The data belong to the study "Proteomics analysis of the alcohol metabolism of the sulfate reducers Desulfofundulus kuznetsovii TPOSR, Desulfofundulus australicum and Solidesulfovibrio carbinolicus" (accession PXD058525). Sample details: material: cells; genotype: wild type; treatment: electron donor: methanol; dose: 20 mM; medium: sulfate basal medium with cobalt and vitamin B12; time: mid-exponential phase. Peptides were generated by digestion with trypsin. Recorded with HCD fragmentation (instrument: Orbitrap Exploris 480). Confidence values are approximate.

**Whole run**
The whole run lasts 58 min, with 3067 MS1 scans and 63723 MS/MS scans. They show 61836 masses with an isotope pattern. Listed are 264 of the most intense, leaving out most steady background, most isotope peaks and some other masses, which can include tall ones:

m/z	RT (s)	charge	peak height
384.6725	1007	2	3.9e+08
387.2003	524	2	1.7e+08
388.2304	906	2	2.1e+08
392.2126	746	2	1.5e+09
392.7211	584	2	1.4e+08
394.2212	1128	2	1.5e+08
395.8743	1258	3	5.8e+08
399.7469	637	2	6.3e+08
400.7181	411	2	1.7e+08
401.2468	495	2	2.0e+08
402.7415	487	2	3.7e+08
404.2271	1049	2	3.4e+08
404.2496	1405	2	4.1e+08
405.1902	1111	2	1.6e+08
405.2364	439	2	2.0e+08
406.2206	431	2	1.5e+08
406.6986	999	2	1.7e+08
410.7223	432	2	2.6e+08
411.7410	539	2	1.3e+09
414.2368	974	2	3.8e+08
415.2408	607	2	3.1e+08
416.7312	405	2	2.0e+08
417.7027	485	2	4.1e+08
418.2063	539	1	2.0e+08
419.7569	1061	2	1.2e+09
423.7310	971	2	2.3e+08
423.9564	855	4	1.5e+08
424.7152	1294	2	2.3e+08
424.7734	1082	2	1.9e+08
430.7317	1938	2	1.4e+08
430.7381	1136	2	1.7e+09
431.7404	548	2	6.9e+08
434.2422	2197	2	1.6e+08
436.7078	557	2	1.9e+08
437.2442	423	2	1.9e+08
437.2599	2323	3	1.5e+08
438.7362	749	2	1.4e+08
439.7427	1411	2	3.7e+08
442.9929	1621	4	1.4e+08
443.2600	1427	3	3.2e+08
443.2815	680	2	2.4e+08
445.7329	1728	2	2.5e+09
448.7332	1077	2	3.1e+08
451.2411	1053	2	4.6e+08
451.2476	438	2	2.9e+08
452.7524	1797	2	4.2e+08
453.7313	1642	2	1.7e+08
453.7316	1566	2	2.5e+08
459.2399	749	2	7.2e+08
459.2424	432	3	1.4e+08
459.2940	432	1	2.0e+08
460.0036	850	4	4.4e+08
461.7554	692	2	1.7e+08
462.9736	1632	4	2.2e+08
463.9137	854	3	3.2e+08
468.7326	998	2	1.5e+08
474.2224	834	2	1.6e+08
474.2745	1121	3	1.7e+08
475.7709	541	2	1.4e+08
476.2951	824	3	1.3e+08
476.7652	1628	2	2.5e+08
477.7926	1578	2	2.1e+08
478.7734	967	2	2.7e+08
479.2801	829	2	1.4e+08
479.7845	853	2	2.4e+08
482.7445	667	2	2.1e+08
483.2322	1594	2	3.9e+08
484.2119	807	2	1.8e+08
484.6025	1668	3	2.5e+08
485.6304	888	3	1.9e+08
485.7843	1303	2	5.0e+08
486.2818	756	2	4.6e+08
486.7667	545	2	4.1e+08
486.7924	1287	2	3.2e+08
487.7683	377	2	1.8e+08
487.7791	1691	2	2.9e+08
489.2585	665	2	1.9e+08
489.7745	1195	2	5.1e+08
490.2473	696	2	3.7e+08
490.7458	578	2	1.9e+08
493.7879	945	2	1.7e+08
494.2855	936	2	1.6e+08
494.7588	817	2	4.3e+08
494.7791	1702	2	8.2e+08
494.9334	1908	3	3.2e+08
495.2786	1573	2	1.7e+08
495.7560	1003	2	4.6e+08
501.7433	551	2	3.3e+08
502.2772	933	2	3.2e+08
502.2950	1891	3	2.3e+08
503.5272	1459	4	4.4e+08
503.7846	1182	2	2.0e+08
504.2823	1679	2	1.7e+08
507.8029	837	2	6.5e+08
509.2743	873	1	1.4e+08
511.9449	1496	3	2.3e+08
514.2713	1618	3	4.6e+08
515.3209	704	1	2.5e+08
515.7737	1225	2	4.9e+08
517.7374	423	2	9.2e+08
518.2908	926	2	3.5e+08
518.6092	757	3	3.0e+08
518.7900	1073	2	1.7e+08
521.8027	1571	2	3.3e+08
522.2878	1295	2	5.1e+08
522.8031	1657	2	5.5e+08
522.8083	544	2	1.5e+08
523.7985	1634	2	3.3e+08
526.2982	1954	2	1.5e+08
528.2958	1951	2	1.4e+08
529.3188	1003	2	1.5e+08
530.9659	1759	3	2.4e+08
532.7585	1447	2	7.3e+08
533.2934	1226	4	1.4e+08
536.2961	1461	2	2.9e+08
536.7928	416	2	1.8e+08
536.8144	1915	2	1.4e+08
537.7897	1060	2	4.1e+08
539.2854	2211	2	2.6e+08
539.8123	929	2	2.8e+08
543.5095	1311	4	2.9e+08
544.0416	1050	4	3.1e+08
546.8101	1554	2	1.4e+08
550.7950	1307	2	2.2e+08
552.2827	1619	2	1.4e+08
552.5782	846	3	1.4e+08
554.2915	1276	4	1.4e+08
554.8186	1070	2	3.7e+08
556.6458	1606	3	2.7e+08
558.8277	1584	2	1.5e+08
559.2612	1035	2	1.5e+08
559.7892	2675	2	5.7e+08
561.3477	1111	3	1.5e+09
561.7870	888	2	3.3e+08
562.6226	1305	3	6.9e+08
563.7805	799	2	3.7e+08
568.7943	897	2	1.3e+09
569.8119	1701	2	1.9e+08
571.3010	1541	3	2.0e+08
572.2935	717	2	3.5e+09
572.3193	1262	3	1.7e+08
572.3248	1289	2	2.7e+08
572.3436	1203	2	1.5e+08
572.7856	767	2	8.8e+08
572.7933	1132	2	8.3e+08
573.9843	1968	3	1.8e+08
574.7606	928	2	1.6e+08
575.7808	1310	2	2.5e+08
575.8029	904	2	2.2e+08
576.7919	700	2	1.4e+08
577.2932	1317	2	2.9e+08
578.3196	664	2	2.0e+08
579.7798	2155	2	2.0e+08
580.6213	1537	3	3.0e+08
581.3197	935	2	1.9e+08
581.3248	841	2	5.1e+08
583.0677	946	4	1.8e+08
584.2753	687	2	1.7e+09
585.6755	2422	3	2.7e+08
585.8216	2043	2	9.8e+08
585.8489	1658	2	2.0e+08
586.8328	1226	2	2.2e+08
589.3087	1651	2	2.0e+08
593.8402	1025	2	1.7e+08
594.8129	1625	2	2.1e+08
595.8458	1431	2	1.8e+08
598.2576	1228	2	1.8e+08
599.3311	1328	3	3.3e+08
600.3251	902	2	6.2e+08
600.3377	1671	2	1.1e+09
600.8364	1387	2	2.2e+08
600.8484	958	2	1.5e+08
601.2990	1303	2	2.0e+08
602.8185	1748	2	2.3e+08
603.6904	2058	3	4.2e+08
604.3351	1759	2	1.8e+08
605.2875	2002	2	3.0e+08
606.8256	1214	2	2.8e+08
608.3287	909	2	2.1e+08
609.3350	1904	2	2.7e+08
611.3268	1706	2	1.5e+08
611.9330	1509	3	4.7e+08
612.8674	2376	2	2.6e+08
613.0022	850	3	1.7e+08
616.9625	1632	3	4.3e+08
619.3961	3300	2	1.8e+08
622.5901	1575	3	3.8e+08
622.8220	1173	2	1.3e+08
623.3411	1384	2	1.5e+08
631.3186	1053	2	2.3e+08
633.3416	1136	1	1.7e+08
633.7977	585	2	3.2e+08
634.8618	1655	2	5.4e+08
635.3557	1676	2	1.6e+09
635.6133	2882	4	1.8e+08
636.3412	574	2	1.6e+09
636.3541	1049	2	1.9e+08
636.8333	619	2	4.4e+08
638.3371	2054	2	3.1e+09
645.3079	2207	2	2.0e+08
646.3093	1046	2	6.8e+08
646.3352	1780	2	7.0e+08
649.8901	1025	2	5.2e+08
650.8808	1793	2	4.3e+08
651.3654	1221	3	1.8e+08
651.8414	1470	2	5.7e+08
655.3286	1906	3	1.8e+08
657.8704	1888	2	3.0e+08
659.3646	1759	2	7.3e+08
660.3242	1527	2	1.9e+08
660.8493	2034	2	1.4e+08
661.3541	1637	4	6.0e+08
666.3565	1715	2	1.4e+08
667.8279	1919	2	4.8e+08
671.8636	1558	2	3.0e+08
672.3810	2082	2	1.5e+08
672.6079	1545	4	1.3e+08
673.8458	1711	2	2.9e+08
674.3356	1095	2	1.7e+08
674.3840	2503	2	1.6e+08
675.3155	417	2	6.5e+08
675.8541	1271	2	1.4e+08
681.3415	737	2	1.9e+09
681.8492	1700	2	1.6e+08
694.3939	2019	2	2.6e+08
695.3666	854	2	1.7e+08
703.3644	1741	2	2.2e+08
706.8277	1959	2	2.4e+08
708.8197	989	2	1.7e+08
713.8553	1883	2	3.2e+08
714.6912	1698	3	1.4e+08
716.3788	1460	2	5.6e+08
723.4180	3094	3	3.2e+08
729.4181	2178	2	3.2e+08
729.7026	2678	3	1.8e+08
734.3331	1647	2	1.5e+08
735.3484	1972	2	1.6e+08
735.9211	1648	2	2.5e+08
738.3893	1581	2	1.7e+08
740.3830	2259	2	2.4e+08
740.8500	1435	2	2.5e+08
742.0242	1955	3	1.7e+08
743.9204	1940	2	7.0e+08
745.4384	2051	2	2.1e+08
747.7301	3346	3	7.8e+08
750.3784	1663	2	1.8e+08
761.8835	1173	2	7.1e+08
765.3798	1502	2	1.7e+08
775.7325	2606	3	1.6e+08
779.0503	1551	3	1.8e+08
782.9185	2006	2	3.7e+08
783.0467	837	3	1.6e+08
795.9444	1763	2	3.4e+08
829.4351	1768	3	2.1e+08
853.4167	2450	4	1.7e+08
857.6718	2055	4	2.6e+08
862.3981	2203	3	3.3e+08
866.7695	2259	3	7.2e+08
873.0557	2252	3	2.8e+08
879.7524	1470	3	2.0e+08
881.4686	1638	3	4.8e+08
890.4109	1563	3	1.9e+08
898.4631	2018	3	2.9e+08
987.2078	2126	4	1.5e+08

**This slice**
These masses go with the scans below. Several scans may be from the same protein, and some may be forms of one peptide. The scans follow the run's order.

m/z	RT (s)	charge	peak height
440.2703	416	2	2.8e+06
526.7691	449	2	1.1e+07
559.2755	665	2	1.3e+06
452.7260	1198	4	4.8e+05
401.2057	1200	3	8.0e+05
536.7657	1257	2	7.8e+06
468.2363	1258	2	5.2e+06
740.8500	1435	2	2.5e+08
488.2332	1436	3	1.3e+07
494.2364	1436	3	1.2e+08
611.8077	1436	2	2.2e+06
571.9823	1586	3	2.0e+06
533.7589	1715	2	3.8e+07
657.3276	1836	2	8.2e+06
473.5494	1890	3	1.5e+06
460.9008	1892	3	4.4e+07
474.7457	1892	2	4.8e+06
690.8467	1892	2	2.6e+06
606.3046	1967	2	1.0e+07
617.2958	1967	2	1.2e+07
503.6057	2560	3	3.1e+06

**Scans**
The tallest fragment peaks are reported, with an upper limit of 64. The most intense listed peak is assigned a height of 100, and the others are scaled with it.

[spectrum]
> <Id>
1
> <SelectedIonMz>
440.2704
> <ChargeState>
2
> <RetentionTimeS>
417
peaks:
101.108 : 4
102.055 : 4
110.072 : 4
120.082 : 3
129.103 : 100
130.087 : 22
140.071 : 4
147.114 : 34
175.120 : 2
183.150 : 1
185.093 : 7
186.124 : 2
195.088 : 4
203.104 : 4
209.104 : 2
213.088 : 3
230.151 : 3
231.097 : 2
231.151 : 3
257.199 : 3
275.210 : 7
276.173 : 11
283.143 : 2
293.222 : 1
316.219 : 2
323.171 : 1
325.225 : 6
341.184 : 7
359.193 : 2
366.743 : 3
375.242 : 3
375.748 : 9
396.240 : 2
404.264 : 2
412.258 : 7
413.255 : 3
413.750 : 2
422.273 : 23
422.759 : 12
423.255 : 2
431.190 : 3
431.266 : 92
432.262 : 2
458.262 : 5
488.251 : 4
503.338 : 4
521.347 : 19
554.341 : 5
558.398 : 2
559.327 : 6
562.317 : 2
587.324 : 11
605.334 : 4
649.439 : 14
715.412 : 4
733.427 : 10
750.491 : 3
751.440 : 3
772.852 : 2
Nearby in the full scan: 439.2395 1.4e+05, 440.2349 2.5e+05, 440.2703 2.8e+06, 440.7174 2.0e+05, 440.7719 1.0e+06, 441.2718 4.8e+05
Best match: ETKVFKK (confidence 99%)
Annotation:
101.108 immonium K
102.055 a(1)
120.082 immonium F
129.103 y(1)-H2O
130.087 y(1)-NH3
147.114 y(1)
203.104 a(2)
213.088 b(2)-H2O
230.151 int TK
231.097 b(2)
257.199 y(2)-H2O
275.210 y(2)
276.173 int FK
325.225 y(5)++
341.184 b(3)-H2O
359.193 b(3)
366.743 y(6)-H2O++
375.242 int KVF
375.748 y(6)++
404.264 y(3)-H2O
422.273 y(3)
431.266 p-H2O++
458.262 b(4)
503.338 y(4)-H2O
521.347 y(4)
587.324 b(5)-H2O
605.334 b(5)
649.439 y(5)
715.412 b(6)-H2O
733.427 b(6)
750.491 y(6)

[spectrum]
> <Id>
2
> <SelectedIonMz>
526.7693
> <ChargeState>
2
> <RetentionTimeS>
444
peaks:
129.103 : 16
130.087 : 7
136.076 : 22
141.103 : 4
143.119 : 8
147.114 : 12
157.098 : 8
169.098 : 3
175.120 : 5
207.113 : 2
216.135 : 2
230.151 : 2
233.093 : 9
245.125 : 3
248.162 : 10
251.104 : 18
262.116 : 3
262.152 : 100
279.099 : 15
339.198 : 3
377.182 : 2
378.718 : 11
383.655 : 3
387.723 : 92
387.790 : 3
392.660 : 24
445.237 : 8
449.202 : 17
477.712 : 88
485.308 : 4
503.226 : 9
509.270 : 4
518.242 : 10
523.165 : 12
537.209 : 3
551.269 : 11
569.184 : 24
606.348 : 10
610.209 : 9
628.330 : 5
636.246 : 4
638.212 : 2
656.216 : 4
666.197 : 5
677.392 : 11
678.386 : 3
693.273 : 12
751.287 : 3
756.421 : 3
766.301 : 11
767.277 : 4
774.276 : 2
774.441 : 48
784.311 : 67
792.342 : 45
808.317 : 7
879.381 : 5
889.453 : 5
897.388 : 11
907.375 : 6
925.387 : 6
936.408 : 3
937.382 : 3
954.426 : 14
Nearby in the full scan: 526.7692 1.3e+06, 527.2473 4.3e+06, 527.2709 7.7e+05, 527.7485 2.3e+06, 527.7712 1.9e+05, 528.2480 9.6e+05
Best match: YDPATKETK (confidence 99%)
Annotation:
129.103 y(1)-H2O
130.087 y(1)-NH3
136.076 immonium Y
147.114 y(1)
230.151 y(2)-H2O
248.162 y(2)
251.104 a(2)
279.099 b(2)
339.198 y(6)++
378.718 y(7)-H2O++
387.723 y(7)++
445.237 y(8)++
606.348 y(5)
628.330 int PATKET
677.392 y(6)
774.441 y(7)

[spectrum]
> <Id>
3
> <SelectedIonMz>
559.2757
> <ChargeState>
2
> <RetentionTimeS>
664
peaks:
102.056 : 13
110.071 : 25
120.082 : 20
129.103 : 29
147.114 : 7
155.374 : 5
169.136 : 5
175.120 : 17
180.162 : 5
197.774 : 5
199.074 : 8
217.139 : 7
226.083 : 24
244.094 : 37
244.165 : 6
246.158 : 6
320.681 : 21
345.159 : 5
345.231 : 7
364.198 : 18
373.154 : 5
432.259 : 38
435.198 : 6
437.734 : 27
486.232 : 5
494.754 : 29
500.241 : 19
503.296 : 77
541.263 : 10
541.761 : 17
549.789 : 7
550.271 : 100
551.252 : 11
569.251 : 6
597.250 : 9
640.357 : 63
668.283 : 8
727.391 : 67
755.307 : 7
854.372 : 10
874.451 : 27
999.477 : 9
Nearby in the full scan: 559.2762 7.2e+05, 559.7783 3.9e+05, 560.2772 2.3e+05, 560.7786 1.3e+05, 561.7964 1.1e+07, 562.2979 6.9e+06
Best match: ENFSHASVAR (confidence 99%)
Annotation:
102.056 a(1)
110.071 immonium H
120.082 immonium F
175.120 y(1)
226.083 b(2)-H2O
244.094 b(2)
246.158 y(2)
320.681 y(6)++
345.231 y(3)
364.198 y(7)++
373.154 b(3)-H2O
432.259 y(4)
437.734 y(8)++
494.754 y(9)++
503.296 y(5)
550.271 p-H2O++
597.250 b(5)-H2O
640.357 y(6)
668.283 b(6)-H2O
727.391 y(7)
755.307 b(7)-H2O
874.451 y(8)

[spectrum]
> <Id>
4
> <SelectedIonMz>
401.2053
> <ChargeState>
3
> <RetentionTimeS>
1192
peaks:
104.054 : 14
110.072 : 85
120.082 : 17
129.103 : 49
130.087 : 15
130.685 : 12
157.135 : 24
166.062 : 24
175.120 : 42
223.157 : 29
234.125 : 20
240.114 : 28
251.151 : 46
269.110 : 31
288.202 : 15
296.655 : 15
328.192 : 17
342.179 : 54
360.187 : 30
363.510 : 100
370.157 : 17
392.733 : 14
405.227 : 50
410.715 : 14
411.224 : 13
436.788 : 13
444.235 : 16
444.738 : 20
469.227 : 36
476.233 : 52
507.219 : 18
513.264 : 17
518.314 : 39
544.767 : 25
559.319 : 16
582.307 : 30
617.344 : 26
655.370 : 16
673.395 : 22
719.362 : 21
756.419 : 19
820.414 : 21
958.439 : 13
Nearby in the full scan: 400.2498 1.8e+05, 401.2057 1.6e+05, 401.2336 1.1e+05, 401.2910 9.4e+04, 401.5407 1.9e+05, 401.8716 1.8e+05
Best match: LHMTHIM[Oxidation]FR (confidence 99%)
Annotation:
104.054 immonium M
110.072 immonium H
120.082 immonium F
175.120 y(1)
223.157 a(2)
251.151 b(2)
360.187 y(5)++
363.510 y(8)+++
370.157 int HMT
405.227 y(3)-CH4SO
410.715 y(6)++
444.235 y(7)-CH4SO++
469.227 y(3)
476.233 y(7)++
507.219 int HMTH
518.314 y(4)-CH4SO
544.767 y(8)++
582.307 y(4)
655.370 y(5)-CH4SO
719.362 y(5)
756.419 y(6)-CH4SO
820.414 y(6)

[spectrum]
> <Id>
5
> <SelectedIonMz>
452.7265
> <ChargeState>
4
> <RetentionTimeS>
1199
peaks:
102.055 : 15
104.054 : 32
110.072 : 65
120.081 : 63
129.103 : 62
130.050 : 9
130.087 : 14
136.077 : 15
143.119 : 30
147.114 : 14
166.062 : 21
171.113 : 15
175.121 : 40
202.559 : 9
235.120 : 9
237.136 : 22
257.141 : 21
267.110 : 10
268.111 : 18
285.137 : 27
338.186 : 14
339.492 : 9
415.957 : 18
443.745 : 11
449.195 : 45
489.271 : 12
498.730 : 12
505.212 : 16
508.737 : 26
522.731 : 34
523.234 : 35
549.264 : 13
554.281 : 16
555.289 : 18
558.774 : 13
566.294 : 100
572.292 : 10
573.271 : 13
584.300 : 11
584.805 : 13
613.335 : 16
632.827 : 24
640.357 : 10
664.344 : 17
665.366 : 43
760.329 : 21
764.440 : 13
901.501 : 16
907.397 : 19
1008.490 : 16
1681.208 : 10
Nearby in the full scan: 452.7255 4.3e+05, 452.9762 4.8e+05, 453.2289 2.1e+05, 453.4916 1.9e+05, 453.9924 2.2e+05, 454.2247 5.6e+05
Best match: FHGAMPHEHVVDLYR (confidence 99%)
Annotation:
102.055 immonium E
104.054 immonium M
110.072 immonium H
120.081 immonium F
136.077 immonium Y
175.121 y(1)
235.120 int PH
237.136 int HV
257.141 a(2)
267.110 int HE
285.137 b(2)
338.186 y(2)
415.957 y(14)++++
522.731 b(9)++
523.234 b(9)++ M+1
549.264 y(4)-NH3
554.281 y(14)+++
566.294 y(4)
584.300 y(9)++
584.805 y(9)++ M+1
632.827 y(10)++
665.366 y(5)
760.329 b(7)-H2O
764.440 y(6)
901.501 y(7)
907.397 b(8)

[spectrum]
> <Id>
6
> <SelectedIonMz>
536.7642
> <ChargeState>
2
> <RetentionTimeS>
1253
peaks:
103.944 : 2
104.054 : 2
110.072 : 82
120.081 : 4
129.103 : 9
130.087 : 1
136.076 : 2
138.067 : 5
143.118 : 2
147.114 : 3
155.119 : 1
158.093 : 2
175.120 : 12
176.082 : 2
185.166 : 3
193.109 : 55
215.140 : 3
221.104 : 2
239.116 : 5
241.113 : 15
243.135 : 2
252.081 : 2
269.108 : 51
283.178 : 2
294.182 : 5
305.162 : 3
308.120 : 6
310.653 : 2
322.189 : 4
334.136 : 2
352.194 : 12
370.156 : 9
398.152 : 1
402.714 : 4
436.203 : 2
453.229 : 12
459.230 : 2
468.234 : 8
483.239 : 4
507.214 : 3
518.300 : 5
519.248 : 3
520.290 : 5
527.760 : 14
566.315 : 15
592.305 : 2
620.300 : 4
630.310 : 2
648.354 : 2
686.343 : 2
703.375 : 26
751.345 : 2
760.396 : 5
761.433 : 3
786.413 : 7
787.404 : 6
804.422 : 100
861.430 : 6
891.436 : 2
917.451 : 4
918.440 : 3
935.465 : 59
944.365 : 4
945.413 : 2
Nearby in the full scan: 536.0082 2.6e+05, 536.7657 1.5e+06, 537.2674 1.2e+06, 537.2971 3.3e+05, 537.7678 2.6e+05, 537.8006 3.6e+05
Best match: HMTHIMFR (confidence 99%)
Annotation:
104.054 immonium M
110.072 immonium H
120.081 immonium F
158.093 y(1)-NH3
175.120 y(1)
221.104 int TH-H2O
239.116 int TH
241.113 a(2)
269.108 b(2)
305.162 y(2)-NH3
310.653 b(5)++
322.189 y(2)
352.194 y(5)++
370.156 b(3)
402.714 y(6)++
436.203 y(3)-NH3
453.229 y(3)
459.230 y(7)-H2O++
468.234 y(7)++
483.239 int MTHI
507.214 b(4)
527.760 p-H2O++
566.315 y(4)
592.305 a(5)
620.300 b(5)
686.343 y(5)-NH3
703.375 y(5)
751.345 b(6)
786.413 y(6)-H2O
804.422 y(6)
917.451 y(7)-H2O
918.440 y(7)-NH3
935.465 y(7)

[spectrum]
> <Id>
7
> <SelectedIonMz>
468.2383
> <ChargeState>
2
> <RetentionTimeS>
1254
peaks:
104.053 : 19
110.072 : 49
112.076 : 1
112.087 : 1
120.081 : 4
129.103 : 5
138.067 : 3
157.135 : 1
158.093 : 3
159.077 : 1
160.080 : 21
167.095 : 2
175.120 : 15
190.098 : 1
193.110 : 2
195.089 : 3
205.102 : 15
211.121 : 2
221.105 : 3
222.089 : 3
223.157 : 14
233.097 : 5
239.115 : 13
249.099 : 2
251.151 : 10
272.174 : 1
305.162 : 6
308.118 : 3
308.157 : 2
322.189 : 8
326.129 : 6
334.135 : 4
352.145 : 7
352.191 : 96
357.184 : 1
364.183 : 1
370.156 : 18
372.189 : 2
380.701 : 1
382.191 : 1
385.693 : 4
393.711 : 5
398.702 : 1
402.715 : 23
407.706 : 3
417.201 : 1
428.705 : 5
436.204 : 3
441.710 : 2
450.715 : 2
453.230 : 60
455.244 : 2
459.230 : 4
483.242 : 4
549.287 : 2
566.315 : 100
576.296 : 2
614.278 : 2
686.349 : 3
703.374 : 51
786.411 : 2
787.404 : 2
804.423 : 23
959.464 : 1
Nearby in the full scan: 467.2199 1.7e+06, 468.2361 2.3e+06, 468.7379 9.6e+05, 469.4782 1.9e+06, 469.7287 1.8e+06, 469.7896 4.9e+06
Compared with scan 6, the neutral mass is about 137.05 Da lighter. The two peak together, so the shorter may have broken off the longer in the ion source. Shared peaks include scan 6's y(1), y(2), y(3), y(4), y(5), y(5)++, y(6) and y(6)++. Shifted by that mass: scan 6's b(3) to 233.097 (b(2) here), b(4) to 370.156 (b(3) here), b(5) to 483.242 (b(4) here).
Best match: MTHIMFR (confidence 99%)
Annotation:
104.053 immonium M
110.072 immonium H
112.087 immonium R-NH3
120.081 immonium F
158.093 y(1)-NH3
175.120 y(1)
205.102 a(2)
211.121 int TH-CO
221.105 int TH-H2O
223.157 int HI-CO
233.097 b(2)
239.115 int TH
251.151 int HI
305.162 y(2)-NH3
322.189 y(2)
352.145 b(3)-H2O
352.191 y(5)++
370.156 b(3)
382.191 int HIM
393.711 y(6)-H2O++
402.715 y(6)++
436.204 y(3)-NH3
453.230 y(3)
455.244 a(4)
459.230 p-H2O++
483.242 b(4)
549.287 y(4)-NH3
566.315 y(4)
614.278 b(5)
686.349 y(5)-NH3
703.374 y(5)
786.411 y(6)-H2O
804.423 y(6)

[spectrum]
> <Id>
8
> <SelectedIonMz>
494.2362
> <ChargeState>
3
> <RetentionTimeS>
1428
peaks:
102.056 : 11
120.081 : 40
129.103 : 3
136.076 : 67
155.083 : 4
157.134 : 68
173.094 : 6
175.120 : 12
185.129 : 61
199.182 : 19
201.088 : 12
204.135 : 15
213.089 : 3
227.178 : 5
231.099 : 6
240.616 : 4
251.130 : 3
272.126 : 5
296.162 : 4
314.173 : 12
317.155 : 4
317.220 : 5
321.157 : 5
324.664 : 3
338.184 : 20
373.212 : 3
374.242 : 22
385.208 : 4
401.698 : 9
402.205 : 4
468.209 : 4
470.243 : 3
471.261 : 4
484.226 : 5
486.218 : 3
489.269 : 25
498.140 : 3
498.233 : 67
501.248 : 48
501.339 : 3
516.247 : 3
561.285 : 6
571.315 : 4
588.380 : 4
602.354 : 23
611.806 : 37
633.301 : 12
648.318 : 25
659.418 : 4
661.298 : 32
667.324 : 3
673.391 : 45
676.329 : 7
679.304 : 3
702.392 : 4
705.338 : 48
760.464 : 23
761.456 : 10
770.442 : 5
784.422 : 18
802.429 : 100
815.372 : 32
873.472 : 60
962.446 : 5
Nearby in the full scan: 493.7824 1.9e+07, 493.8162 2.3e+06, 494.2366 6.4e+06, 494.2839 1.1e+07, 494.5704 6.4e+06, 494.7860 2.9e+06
Best match: EETRYPGFYYR (confidence 99%)
Annotation:
102.056 a(1)
120.081 immonium F
136.076 immonium Y
155.083 int PG
175.120 y(1)
231.099 a(2)
251.130 y(3)++
321.157 y(2)-NH3
324.664 y(4)++
338.184 y(2)
401.698 y(6)++
484.226 y(3)-NH3
498.233 b(4)-H2O
501.248 y(3)
516.247 b(4)
561.285 y(8)++
611.806 y(9)++
648.318 y(4)
661.298 b(5)-H2O
667.324 y(10)-H2O++
676.329 y(10)++
679.304 b(5)
705.338 y(5)
815.372 b(7)-H2O
962.446 b(8)-H2O
Probably mixed in: LAEALDGLGK/2 at m/z 493.78, with b(2) 185.129, y(2) 204.135, b(3) 314.173, y(3) 317.220, y(4) 374.242, b(4) 385.208, y(5) 489.269, y(6) 602.354, y(7) 673.391, y(8) 802.429, y(9) 873.472

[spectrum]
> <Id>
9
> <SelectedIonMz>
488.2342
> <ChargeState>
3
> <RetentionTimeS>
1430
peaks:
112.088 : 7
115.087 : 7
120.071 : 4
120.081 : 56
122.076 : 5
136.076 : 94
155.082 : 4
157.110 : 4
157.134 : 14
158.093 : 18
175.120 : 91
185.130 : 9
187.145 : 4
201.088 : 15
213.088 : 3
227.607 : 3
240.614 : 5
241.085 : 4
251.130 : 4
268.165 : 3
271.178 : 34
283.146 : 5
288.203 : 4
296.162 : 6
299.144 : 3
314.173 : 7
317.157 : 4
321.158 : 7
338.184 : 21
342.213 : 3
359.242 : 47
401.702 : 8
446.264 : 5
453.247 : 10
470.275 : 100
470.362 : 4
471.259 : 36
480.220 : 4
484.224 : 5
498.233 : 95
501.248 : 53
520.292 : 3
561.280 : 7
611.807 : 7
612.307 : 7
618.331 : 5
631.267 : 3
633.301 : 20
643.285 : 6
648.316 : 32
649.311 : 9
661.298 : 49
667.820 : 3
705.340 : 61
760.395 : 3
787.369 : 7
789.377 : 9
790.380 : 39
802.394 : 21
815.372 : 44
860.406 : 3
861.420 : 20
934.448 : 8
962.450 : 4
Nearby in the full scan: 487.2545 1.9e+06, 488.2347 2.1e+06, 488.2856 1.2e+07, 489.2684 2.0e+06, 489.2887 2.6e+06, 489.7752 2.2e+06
Best match: EE[Dehydrated]TRYPGFYYR (confidence 40%); else E[Dehydrated]ETRYPGFYYR (confidence 40%); else EET[Dehydrated]RYPGFYYR (confidence 5%)
Annotation (top candidate):
112.088 immonium R-NH3
120.081 immonium F
136.076 immonium Y
155.082 int PG
157.110 y(1)-H2O
158.093 y(1)-NH3
175.120 y(1)
213.088 a(2)
240.614 b(4)-H2O++
241.085 b(2)
251.130 y(3)++
321.158 y(2)-NH3
338.184 y(2)
401.702 y(6)++
480.220 b(4)-H2O
484.224 y(3)-NH3
498.233 b(4)
501.248 y(3)
561.280 y(8)++
611.807 y(9)++
612.307 y(9)++ M+1
633.301 a(5)
643.285 b(5)-H2O
648.316 y(4)
661.298 b(5)
705.340 y(5)
802.394 y(6)
815.372 b(7)
934.448 a(8)
962.450 b(8)

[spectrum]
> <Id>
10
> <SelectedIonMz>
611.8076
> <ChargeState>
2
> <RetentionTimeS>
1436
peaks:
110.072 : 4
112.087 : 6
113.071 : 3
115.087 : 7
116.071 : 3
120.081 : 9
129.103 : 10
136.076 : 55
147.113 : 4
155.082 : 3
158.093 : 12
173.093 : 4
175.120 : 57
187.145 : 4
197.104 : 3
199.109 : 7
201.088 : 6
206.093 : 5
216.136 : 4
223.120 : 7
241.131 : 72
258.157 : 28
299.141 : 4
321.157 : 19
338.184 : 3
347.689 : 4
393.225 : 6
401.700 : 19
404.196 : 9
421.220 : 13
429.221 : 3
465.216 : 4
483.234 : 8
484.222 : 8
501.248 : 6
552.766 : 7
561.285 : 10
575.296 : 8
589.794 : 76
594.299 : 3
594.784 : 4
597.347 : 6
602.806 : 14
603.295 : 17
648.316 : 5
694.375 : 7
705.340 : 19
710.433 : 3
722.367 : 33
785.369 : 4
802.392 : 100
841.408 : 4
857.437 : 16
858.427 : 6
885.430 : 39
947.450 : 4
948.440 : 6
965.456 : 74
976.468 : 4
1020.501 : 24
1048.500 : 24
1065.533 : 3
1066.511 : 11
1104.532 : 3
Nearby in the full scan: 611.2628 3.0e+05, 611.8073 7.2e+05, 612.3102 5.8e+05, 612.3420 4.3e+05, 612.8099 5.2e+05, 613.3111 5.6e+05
Against scan 8, this peptide measures about 258.09 Da lighter. The two peak together, so the shorter may have broken off the longer in the ion source. The peaks in common include that scan's y(1), y(2), y(3), y(4), y(5), y(6)++ and y(8)++. Shifted by that mass: scan 8's b(4) to 258.157 (b(2) here), b(5) to 421.220 (b(3) here).
Best match: TRYPGFYYR (confidence 99%)
Annotation:
112.087 immonium R-NH3
120.081 immonium F
136.076 immonium Y
155.082 int PG
158.093 y(1)-NH3
175.120 y(1)
241.131 b(2)-NH3
258.157 b(2)
321.157 y(2)-NH3
338.184 y(2)
393.225 a(3)
401.700 y(6)++
404.196 b(3)-NH3
421.220 b(3)
465.216 int YPGF
483.234 y(7)++
484.222 y(3)-NH3
501.248 y(3)
552.766 y(8)-NH3++
561.285 y(8)++
575.296 b(5)
602.806 p-H2O++
603.295 p-NH3++
648.316 y(4)
694.375 a(6)
705.340 y(5)
722.367 b(6)
785.369 y(6)-NH3
802.392 y(6)
857.437 a(7)
885.430 b(7)
965.456 y(7)
1020.501 a(8)
1048.500 b(8)
1104.532 y(8)-NH3

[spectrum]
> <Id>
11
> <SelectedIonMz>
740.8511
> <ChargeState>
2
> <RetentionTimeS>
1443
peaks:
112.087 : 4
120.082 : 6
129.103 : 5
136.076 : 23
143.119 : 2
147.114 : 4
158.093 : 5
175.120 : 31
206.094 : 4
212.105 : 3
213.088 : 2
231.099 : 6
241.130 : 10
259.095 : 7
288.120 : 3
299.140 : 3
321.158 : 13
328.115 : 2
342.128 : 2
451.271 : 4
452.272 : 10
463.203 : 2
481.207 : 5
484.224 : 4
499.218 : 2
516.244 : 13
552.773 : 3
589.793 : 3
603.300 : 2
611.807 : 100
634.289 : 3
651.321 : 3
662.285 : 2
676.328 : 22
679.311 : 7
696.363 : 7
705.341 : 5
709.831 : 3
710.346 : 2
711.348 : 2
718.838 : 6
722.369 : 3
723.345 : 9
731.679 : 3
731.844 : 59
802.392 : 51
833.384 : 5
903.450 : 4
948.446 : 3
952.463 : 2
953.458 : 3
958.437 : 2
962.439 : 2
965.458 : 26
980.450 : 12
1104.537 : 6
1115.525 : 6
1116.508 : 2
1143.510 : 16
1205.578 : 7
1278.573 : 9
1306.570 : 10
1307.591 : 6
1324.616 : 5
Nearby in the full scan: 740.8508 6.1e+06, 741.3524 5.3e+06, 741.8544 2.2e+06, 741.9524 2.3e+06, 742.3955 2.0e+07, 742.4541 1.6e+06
The same neutral mass as scan 8, in a different charge state and at about the same time. The peaks in common include scan 8's b(4), b(5), y(1), y(5), y(9)++ and y(10)++.
Best match: EETRYPGFYYR (confidence 99%)
Annotation:
112.087 immonium R-NH3
120.082 immonium F
136.076 immonium Y
158.093 y(1)-NH3
175.120 y(1)
231.099 a(2)
259.095 b(2)
321.158 y(2)-NH3
342.128 b(3)-H2O
484.224 y(3)-NH3
499.218 b(4)-NH3
516.244 b(4)
552.773 y(8)-NH3++
603.300 y(9)-NH3++
611.807 y(9)++
662.285 b(5)-NH3
676.328 y(10)++
679.311 b(5)
705.341 y(5)
731.844 p-H2O++
802.392 y(6)
833.384 b(7)
952.463 a(8)
953.458 a(8) M+1
962.439 b(8)-H2O
965.458 y(7)
980.450 b(8)
1104.537 y(8)-NH3
1115.525 a(9)
1143.510 b(9)
1205.578 y(9)-NH3
1306.570 b(10)

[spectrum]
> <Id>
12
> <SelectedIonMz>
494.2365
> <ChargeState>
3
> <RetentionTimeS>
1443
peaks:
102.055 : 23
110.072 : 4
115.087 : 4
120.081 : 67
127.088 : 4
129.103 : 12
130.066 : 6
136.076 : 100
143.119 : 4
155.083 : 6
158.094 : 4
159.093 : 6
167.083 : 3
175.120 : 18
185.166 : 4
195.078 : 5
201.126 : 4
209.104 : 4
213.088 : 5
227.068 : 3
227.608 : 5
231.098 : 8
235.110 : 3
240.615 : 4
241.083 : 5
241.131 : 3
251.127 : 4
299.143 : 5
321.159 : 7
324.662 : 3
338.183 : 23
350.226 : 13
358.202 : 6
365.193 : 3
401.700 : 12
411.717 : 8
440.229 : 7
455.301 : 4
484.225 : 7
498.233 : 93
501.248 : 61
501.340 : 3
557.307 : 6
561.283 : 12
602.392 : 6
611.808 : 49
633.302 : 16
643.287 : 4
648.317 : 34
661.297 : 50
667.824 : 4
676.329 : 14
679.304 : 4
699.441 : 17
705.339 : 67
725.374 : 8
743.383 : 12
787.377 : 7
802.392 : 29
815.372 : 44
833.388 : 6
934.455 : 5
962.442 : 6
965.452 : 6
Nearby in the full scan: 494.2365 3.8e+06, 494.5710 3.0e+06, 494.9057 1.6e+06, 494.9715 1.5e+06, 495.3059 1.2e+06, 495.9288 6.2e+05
Same neutral mass as scan 11, at another charge and at about the same time. The peaks in common include that scan's b(5), b(7), y(1), y(5), y(6), y(7), y(9)++ and y(10)++.
Best match: EETRYPGFYYR (confidence 99%)
Annotation:
102.055 a(1)
120.081 immonium F
127.088 int PG-CO
136.076 immonium Y
155.083 int PG
158.094 y(1)-NH3
175.120 y(1)
231.098 a(2)
241.083 b(2)-H2O
251.127 y(3)++
321.159 y(2)-NH3
324.662 y(4)++
338.183 y(2)
401.700 y(6)++
484.225 y(3)-NH3
498.233 b(4)-H2O
501.248 y(3)
561.283 y(8)++
611.808 y(9)++
648.317 y(4)
661.297 b(5)-H2O
676.329 y(10)++
679.304 b(5)
705.339 y(5)
802.392 y(6)
815.372 b(7)-H2O
833.388 b(7)
962.442 b(8)-H2O
965.452 y(7)

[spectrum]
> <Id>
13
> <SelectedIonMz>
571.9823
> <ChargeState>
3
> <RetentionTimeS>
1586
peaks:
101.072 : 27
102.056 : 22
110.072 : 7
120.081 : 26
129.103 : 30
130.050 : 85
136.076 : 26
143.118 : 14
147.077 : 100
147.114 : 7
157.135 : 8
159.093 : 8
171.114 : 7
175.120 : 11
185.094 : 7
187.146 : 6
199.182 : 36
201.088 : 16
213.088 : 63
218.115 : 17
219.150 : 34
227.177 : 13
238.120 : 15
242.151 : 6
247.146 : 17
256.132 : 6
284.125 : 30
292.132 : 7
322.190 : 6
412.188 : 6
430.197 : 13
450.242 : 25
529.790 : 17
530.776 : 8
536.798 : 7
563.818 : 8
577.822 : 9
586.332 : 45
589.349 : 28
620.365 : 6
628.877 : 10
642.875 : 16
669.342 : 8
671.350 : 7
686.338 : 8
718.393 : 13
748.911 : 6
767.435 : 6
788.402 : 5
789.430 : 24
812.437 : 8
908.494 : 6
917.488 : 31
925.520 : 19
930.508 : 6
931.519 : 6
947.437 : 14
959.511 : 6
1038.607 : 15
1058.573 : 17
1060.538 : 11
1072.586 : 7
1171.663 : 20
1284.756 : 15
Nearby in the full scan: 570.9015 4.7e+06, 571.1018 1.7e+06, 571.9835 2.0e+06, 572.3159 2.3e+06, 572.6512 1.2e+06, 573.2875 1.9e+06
Best match: VFKKTYYQIIPDAQ (confidence 99%)
Annotation:
101.072 immonium Q
120.081 immonium F
130.050 y(1)-NH3
136.076 immonium Y
147.077 y(1)
185.094 int PD-CO
201.088 y(2)-NH3
213.088 int PD
218.115 y(2)
219.150 a(2)
242.151 int QI
247.146 b(2)
284.125 int PDA
292.132 int YQ
412.188 y(4)-H2O
430.197 y(4)
529.790 b(8)++
577.822 b(9)-NH3++
586.332 b(9)++
642.875 b(10)++
748.911 b(12)++
930.508 b(7)
931.519 b(7) M+1
1058.573 b(8)
1171.663 b(9)
Probably mixed in: LIQAEPAVFR/2 at m/z 572.33, with y(1) 175.120, b(2) 227.177, y(2) 322.190, y(5) 589.349, y(6) 718.393, y(7) 789.430, y(8) 917.488

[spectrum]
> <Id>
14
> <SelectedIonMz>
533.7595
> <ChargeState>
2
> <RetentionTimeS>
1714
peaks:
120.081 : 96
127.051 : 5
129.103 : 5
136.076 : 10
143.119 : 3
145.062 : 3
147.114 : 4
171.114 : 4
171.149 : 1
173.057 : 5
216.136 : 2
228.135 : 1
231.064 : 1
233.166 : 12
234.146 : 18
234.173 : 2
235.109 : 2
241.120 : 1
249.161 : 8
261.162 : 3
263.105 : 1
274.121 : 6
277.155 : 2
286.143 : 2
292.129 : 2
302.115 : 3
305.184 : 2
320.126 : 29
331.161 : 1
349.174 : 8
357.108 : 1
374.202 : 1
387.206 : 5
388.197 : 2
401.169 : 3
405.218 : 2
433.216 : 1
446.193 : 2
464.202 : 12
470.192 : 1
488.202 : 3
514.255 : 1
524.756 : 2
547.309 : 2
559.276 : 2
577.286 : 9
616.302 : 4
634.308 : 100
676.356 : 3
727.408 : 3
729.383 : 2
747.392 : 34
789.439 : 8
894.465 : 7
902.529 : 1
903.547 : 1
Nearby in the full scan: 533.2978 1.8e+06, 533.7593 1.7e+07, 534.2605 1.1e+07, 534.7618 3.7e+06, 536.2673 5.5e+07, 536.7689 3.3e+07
Best match: GDFLGLDDSK (confidence 99%)
Annotation:
120.081 immonium F
129.103 y(1)-H2O
143.119 int LG-CO
145.062 a(2)
147.114 y(1)
171.114 int LG
173.057 b(2)
216.136 y(2)-H2O
231.064 int DD
233.166 int FL-CO
234.146 y(2)
235.109 int DF-CO
261.162 int FL
263.105 int DF
286.143 int GLD
292.129 a(3)
302.115 b(3)-H2O
320.126 b(3)
331.161 y(3)-H2O
349.174 y(3)
374.202 y(7)++
401.169 int GLDD
446.193 y(4)-H2O
464.202 y(4)
524.756 p-H2O++
559.276 y(5)-H2O
577.286 y(5)
616.302 y(6)-H2O
634.308 y(6)
729.383 y(7)-H2O
747.392 y(7)
894.465 y(8)
Probably mixed in: YLLELEGTK/2 at m/z 533.30, with b(2) 277.155, y(3) 305.184, y(5) 547.309, y(6) 676.356, y(7) 789.439, y(8) 902.529

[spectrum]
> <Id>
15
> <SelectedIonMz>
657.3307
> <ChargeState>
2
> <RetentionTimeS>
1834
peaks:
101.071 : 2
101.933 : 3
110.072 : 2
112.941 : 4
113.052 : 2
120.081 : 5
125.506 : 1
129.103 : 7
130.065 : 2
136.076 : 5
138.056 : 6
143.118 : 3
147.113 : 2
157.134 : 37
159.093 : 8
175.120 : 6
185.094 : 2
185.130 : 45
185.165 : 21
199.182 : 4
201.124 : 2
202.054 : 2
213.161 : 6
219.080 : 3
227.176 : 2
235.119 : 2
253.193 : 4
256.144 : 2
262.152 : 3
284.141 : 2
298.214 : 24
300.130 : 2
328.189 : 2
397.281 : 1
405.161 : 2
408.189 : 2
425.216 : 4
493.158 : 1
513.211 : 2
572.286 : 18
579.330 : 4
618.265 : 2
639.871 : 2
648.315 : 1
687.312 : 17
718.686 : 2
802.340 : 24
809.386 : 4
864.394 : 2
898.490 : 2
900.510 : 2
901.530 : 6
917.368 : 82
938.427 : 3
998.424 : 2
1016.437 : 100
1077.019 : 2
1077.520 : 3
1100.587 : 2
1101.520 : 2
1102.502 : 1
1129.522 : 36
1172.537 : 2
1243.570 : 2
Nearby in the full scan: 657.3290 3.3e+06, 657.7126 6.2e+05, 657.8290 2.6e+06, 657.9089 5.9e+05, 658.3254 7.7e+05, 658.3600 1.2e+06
Best match: ALIVDDDFYSR (confidence 90%)
Annotation:
120.081 immonium F
136.076 immonium Y
157.134 a(2)
175.120 y(1)
185.130 b(2)
185.165 int IV-CO
199.182 int LI-CO
213.161 int IV
227.176 int LI
262.152 y(2)
298.214 b(3)
328.189 int IVD
397.281 b(4)
408.189 y(3)-NH3
425.216 y(3)
493.158 int DDDF
572.286 y(4)
648.315 p-H2O++
687.312 y(5)
802.340 y(6)
917.368 y(7)
998.424 y(8)-H2O
1016.437 y(8)
1129.522 y(9)

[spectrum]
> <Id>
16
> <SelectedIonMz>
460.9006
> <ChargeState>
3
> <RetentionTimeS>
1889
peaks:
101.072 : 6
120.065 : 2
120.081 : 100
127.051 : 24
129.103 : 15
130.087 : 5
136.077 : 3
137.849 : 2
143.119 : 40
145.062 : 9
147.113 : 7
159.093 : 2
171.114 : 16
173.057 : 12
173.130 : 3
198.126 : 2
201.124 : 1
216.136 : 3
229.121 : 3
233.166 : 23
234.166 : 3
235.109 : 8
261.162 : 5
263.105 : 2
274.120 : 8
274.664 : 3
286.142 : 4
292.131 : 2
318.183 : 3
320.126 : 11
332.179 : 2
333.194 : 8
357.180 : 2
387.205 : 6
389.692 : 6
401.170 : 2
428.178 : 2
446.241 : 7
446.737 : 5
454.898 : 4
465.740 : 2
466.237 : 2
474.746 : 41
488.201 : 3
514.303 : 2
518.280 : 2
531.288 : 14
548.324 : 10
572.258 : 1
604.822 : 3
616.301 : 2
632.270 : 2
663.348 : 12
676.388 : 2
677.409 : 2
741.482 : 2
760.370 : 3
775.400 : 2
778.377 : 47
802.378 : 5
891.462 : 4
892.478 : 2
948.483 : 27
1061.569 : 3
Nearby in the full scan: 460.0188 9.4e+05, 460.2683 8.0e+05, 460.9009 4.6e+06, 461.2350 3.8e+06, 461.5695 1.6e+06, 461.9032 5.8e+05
Against scan 14, this peptide measures about 314.18 Da heavier. Shared peaks include that scan's b(2), b(3) and y(1). Shifted by that mass: that scan's y(2) to 548.324 (y(4) here), y(3) to 663.348 (y(5) here), y(4) to 778.377 (y(6) here), y(5) to 891.462 (y(7) here), y(6) to 948.483 (y(8) here).
Best match: GDFLGLDDSKWK (confidence 99%)
Annotation:
120.081 immonium F
129.103 y(1)-H2O
130.087 y(1)-NH3
143.119 int LG-CO
145.062 a(2)
147.113 y(1)
159.093 immonium W
171.114 int LG
173.057 b(2)
198.126 int SK-H2O
201.124 int LD-CO
216.136 int SK
229.121 int LD
233.166 int FL-CO
235.109 int DF-CO
261.162 int FL
263.105 int DF
274.664 y(4)++
286.142 int GLD
292.131 a(3)
318.183 int FLG
320.126 b(3)
332.179 y(5)++
333.194 y(2)
389.692 y(6)++
401.170 int GLDD
454.898 p-H2O+++
465.740 y(8)-H2O++
466.237 y(8)-NH3++
474.746 y(8)++
531.288 y(9)++
548.324 y(4)
604.822 y(10)++
663.348 y(5)
760.370 y(6)-H2O
778.377 y(6)
891.462 y(7)
948.483 y(8)
1061.569 y(9)

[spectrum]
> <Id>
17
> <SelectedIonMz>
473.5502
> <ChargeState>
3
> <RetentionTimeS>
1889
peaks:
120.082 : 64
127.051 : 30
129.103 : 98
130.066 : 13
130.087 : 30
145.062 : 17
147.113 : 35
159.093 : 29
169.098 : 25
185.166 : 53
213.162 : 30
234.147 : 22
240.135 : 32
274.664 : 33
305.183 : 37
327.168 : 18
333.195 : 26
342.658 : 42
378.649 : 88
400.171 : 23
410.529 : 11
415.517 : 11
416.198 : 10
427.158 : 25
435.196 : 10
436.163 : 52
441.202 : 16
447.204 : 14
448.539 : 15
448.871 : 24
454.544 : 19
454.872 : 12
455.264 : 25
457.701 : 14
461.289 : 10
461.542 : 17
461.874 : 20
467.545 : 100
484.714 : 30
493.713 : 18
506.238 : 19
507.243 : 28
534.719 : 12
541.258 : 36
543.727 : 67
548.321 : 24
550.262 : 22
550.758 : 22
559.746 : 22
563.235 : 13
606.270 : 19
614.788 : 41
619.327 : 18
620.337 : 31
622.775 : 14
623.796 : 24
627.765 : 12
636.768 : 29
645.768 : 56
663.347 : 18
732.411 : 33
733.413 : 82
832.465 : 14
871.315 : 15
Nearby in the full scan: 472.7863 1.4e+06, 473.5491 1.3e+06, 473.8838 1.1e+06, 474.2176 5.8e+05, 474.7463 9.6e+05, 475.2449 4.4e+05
Compared with scan 16, this peptide measures about 37.95 Da heavier. Shared peaks include that scan's y(1), y(2), y(4), y(4)++ and y(5). Shifted by that mass, divided by the ion's charge: scan 16's y(8)++ to 493.713, y(9)++ to 550.262, y(10)++ to 623.796.
Best match: GDFLGLDDSKWK with a calcium ion in place of two protons (+37.947 Da) (unlocalised) (confidence 90%)
Annotation:
120.082 immonium F
129.103 y(1)-H2O
130.087 y(1)-NH3
145.062 a(2)
147.113 y(1)
159.093 immonium W
274.664 y(4)++
333.195 y(2)
416.198 y(10)+++
454.544 y(11)+++
461.289 y(3)
467.545 p-H2O+++
484.714 y(8)-H2O++
493.713 y(8)++
534.719 b(10)-H2O++
541.258 y(9)-H2O++
543.727 b(10)++
548.321 y(4)
550.262 y(9)++
614.788 y(10)-H2O++
623.796 y(10)++
627.765 b(11)-H2O++
636.768 b(11)++
663.347 y(5)
871.315 b(8)

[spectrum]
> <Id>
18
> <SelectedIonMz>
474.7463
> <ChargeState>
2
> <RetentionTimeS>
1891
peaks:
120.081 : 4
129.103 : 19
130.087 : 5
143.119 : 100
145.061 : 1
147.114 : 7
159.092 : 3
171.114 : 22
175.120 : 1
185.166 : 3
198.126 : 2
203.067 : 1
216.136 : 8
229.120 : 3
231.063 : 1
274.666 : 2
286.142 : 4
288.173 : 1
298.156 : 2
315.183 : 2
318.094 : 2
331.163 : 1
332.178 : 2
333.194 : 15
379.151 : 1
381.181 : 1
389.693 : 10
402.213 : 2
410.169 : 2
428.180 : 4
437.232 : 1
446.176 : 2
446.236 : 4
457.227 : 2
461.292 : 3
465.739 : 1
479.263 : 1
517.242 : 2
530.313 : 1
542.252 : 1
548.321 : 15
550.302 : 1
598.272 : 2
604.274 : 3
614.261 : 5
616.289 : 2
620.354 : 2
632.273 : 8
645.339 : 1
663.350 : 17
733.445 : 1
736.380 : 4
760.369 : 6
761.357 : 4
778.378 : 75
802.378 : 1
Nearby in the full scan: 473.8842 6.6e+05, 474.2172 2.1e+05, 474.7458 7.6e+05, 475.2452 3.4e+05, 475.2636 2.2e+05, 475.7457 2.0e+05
Compared with scan 16, the neutral mass is about 432.20 Da lighter. The two peak together, so the shorter may have broken off the longer in the ion source. Shared peaks include scan 16's y(1), y(2), y(4), y(4)++, y(5), y(5)++, y(6) and y(6)++.
Best match: GLDDSKWK (confidence 99%)
Annotation:
129.103 y(1)-H2O
130.087 y(1)-NH3
143.119 a(2)
147.114 y(1)
159.092 immonium W
171.114 b(2)
198.126 int SK-H2O
203.067 int DS
216.136 int SK
229.120 int LD
231.063 int DD
274.666 y(4)++
286.142 b(3)
315.183 y(2)-H2O
318.094 int DDS
331.163 int DSK
332.178 y(5)++
333.194 y(2)
381.181 y(6)-NH3++
389.693 y(6)++
402.213 int SKW
437.232 y(7)-H2O++
446.236 y(7)++
461.292 y(3)
465.739 p-H2O++
517.242 int DSKW
530.313 y(4)-H2O
548.321 y(4)
645.339 y(5)-H2O
663.350 y(5)
760.369 y(6)-H2O
761.357 y(6)-NH3
778.378 y(6)
802.378 b(7)

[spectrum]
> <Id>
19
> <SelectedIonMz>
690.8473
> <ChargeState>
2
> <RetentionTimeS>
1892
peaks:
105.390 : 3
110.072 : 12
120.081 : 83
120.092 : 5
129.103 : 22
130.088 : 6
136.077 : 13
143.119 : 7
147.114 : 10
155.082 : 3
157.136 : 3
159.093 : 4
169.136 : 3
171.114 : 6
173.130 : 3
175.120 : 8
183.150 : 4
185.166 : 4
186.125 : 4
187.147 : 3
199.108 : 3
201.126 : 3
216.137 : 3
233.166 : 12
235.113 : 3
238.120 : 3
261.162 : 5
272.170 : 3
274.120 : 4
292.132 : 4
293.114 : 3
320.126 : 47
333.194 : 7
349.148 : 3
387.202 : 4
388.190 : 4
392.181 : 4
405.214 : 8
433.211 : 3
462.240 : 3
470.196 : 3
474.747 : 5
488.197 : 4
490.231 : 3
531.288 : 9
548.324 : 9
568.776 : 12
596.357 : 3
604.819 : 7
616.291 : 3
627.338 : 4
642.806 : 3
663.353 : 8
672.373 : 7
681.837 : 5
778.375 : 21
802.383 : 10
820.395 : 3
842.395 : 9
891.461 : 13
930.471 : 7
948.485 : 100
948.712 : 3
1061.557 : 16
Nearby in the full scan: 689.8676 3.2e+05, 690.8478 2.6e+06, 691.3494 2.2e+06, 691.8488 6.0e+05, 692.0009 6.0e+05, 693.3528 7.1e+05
The same neutral mass as scan 16, at another charge and at about the same time. Shared peaks include scan 16's y(5), y(6), y(7), y(8), y(8)++, y(9), y(9)++ and y(10)++.
Best match: GDFLGLDDSKWK (confidence 99%)
Annotation:
120.081 immonium F
129.103 y(1)-H2O
130.088 y(1)-NH3
143.119 int LG-CO
147.114 y(1)
159.093 immonium W
171.114 int LG
216.137 int SK
233.166 int FL-CO
261.162 int FL
292.132 a(3)
320.126 b(3)
333.194 y(2)
405.214 a(4)
433.211 b(4)
462.240 a(5)
474.747 y(8)++
490.231 b(5)
531.288 y(9)++
548.324 y(4)
604.819 y(10)++
663.353 y(5)
681.837 p-H2O++
778.375 y(6)
891.461 y(7)
930.471 y(8)-H2O
948.485 y(8)
1061.557 y(9)

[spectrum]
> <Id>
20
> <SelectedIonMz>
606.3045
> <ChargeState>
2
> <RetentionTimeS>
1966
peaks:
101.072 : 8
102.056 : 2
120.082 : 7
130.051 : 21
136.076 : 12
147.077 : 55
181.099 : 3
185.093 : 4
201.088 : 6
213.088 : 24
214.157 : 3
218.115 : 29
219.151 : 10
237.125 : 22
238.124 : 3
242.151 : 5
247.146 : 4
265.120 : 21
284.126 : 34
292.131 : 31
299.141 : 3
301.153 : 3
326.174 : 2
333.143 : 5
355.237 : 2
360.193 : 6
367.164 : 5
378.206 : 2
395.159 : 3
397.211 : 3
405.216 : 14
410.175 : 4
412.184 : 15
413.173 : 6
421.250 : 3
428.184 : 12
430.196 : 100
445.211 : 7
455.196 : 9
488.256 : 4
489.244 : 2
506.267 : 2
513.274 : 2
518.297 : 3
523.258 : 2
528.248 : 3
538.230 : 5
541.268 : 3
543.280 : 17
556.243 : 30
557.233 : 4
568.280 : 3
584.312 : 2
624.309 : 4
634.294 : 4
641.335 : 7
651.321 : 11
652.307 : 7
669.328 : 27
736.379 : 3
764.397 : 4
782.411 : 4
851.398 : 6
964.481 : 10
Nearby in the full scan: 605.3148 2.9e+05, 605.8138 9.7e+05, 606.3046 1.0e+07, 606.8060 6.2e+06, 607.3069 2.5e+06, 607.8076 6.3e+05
Compared with scan 13, this peptide measures about 502.33 Da lighter. The peaks in common include scan 13's y(1), y(2) and y(4). Shifted by that mass: that scan's b(7) to 428.184 (b(3) here), b(8) to 556.243 (b(4) here), b(9) to 669.328 (b(5) here).
Best match: TYYQIIPDAQ (confidence 99%)
Annotation:
101.072 immonium Q
130.051 y(1)-NH3
136.076 immonium Y
147.077 y(1)
185.093 int PD-CO
201.088 y(2)-NH3
213.088 int PD
214.157 int QI-CO
218.115 y(2)
237.125 a(2)
242.151 int QI
265.120 b(2)
284.126 int PDA
292.131 int YQ
326.174 int IPD
333.143 y(3)
355.237 int QII
397.211 int IPDA
405.216 int YQI
410.175 b(3)-H2O
412.184 y(4)-H2O
413.173 y(4)-NH3
428.184 b(3)
430.196 y(4)
455.196 int YYQ
518.297 int YQII
528.248 a(4)
538.230 b(4)-H2O
543.280 y(5)
556.243 b(4)
568.280 int YYQI
641.335 a(5)
651.321 b(5)-H2O
652.307 b(5)-NH3
669.328 b(5)
764.397 b(6)-H2O
782.411 b(6)

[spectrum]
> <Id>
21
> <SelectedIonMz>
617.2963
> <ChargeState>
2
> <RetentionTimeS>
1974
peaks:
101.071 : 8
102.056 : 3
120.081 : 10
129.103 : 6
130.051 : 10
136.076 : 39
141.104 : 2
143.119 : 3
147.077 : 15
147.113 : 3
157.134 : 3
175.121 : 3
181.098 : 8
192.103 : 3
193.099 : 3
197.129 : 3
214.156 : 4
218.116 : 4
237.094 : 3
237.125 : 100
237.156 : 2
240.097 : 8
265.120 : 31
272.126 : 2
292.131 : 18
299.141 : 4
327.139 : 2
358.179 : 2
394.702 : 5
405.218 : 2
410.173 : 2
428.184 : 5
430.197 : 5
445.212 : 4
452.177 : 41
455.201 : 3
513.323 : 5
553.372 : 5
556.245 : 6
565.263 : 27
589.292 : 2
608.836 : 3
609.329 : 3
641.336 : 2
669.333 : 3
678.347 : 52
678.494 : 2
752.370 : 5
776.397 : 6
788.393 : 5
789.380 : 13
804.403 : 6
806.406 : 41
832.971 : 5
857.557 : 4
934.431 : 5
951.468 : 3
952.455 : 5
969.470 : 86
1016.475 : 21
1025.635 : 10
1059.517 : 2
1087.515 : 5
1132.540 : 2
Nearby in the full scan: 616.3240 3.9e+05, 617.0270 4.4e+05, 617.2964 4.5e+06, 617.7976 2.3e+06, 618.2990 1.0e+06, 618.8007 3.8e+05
Compared with scan 20, this peptide measures about 21.98 Da heavier. Shared peaks include that scan's b(2), b(3), b(4), b(5), y(1) and y(2). Moved by the same mass: that scan's y(4) to 452.177, y(5) to 565.263.
Best match: TYYQIIPDAQ, carrying a sodium ion in place of a proton (+21.982 Da) at an undetermined site (confidence 90%)
Annotation:
101.071 immonium Q
130.051 y(1)-NH3
136.076 immonium Y
147.077 y(1)
218.116 y(2)
237.125 a(2)
265.120 b(2)
292.131 int YQ
299.141 int YY-CO
327.139 int YY
405.218 int YQI
410.173 b(3)-H2O
428.184 b(3)
452.177 y(4)
556.245 b(4)
565.263 y(5)
641.336 a(5)
669.333 b(5)
678.347 y(6)
788.393 y(7)-H2O
789.380 y(7)-NH3
806.406 y(7)
951.468 y(8)-H2O
969.470 y(8)
1016.475 b(8)
1059.517 a(9)
1087.515 b(9)
1132.540 y(9)

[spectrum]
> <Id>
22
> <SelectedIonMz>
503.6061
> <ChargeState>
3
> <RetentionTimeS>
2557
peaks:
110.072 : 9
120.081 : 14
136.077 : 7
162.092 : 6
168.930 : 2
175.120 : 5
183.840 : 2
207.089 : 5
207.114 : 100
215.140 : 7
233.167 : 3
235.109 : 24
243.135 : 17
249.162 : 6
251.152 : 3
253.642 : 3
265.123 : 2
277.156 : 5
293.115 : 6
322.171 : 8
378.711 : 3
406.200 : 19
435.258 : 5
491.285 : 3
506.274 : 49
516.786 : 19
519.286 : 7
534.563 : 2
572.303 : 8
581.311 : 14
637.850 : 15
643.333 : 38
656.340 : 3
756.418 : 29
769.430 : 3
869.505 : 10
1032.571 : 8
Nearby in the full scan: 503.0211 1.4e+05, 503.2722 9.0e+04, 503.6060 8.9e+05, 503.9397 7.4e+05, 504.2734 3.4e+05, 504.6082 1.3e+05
Best match: SFLEYILHPYAR (confidence 99%)
Annotation:
110.072 immonium H
120.081 immonium F
136.077 immonium Y
175.120 y(1)
207.114 a(2)
215.140 int LE-CO
235.109 b(2)
243.135 int LE
249.162 int YI-CO
251.152 int LH
253.642 y(4)++
277.156 int YI
293.115 int EY
322.171 y(5)++
378.711 y(6)++
406.200 int LEY
435.258 y(7)++
506.274 y(4)
516.786 y(8)++
519.286 int LEYI
572.303 y(9)-H2O++
581.311 y(9)++
637.850 y(10)++
643.333 y(5)
756.418 y(6)
869.505 y(7)
1032.571 y(8)

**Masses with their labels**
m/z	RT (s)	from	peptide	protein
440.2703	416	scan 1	ETKVFKK	aprA
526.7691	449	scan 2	YDPATKETK	aprA
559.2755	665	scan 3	ENFSHASVAR	Colanic acid biosynthesis glycosyltransferase WcaL (A0A4P6HJB4)
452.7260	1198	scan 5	FHGAMPHEHVVDLYR	Colanic acid biosynthesis glycosyltransferase WcaL (A0A4P6HJB4)
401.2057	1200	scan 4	LHMTHIM[Oxidation]FR	aprA
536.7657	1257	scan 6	HMTHIMFR	aprA
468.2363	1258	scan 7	MTHIMFR	aprA
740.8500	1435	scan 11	EETRYPGFYYR	aprA
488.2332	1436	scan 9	EE[Dehydrated]TRYPGFYYR (site uncertain)	aprA
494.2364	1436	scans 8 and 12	EETRYPGFYYR	aprA
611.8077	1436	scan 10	TRYPGFYYR	aprA
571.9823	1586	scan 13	VFKKTYYQIIPDAQ	aprA
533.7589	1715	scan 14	GDFLGLDDSK	aprA
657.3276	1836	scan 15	ALIVDDDFYSR	Response regulator (A0A4P6HJS3)
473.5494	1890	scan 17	GDFLGLDDSKWK plus a calcium ion in place of two protons (+37.947 Da), site not determined	aprA
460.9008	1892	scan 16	GDFLGLDDSKWK	aprA
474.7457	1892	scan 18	GLDDSKWK	aprA
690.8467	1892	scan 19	GDFLGLDDSKWK	aprA
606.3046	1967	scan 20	TYYQIIPDAQ	aprA
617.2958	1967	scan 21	TYYQIIPDAQ with a sodium ion in place of a proton (+21.982 Da) (unlocalised)	aprA
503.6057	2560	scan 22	SFLEYILHPYAR	Response regulator (A0A4P6HJS3)

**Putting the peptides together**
- Scans 1, 2, 4, 6, 7, 8, 9, 10, 11, 12, 13, 14, 16, 17, 18, 19, 20 and 21: 12 peptides of Adenylyl-sulfate reductase subunit alpha (aprA, A0A4P6HRV0, Solidesulfovibrio carbinolicus). These scans cover residues 606-637 and 644-666 of its 666 residues.
- Scans 3 and 5: 2 peptides of Colanic acid biosynthesis glycosyltransferase WcaL (C3Y92_04520, A0A4P6HJB4, Solidesulfovibrio carbinolicus). These scans cover residues 46-55 and 287-301 of its 423 residues.
- Scans 15 and 22: 2 peptides of Response regulator (C3Y92_01895, A0A4P6HJS3, Solidesulfovibrio carbinolicus). These scans cover residues 3-25 of its 135 residues.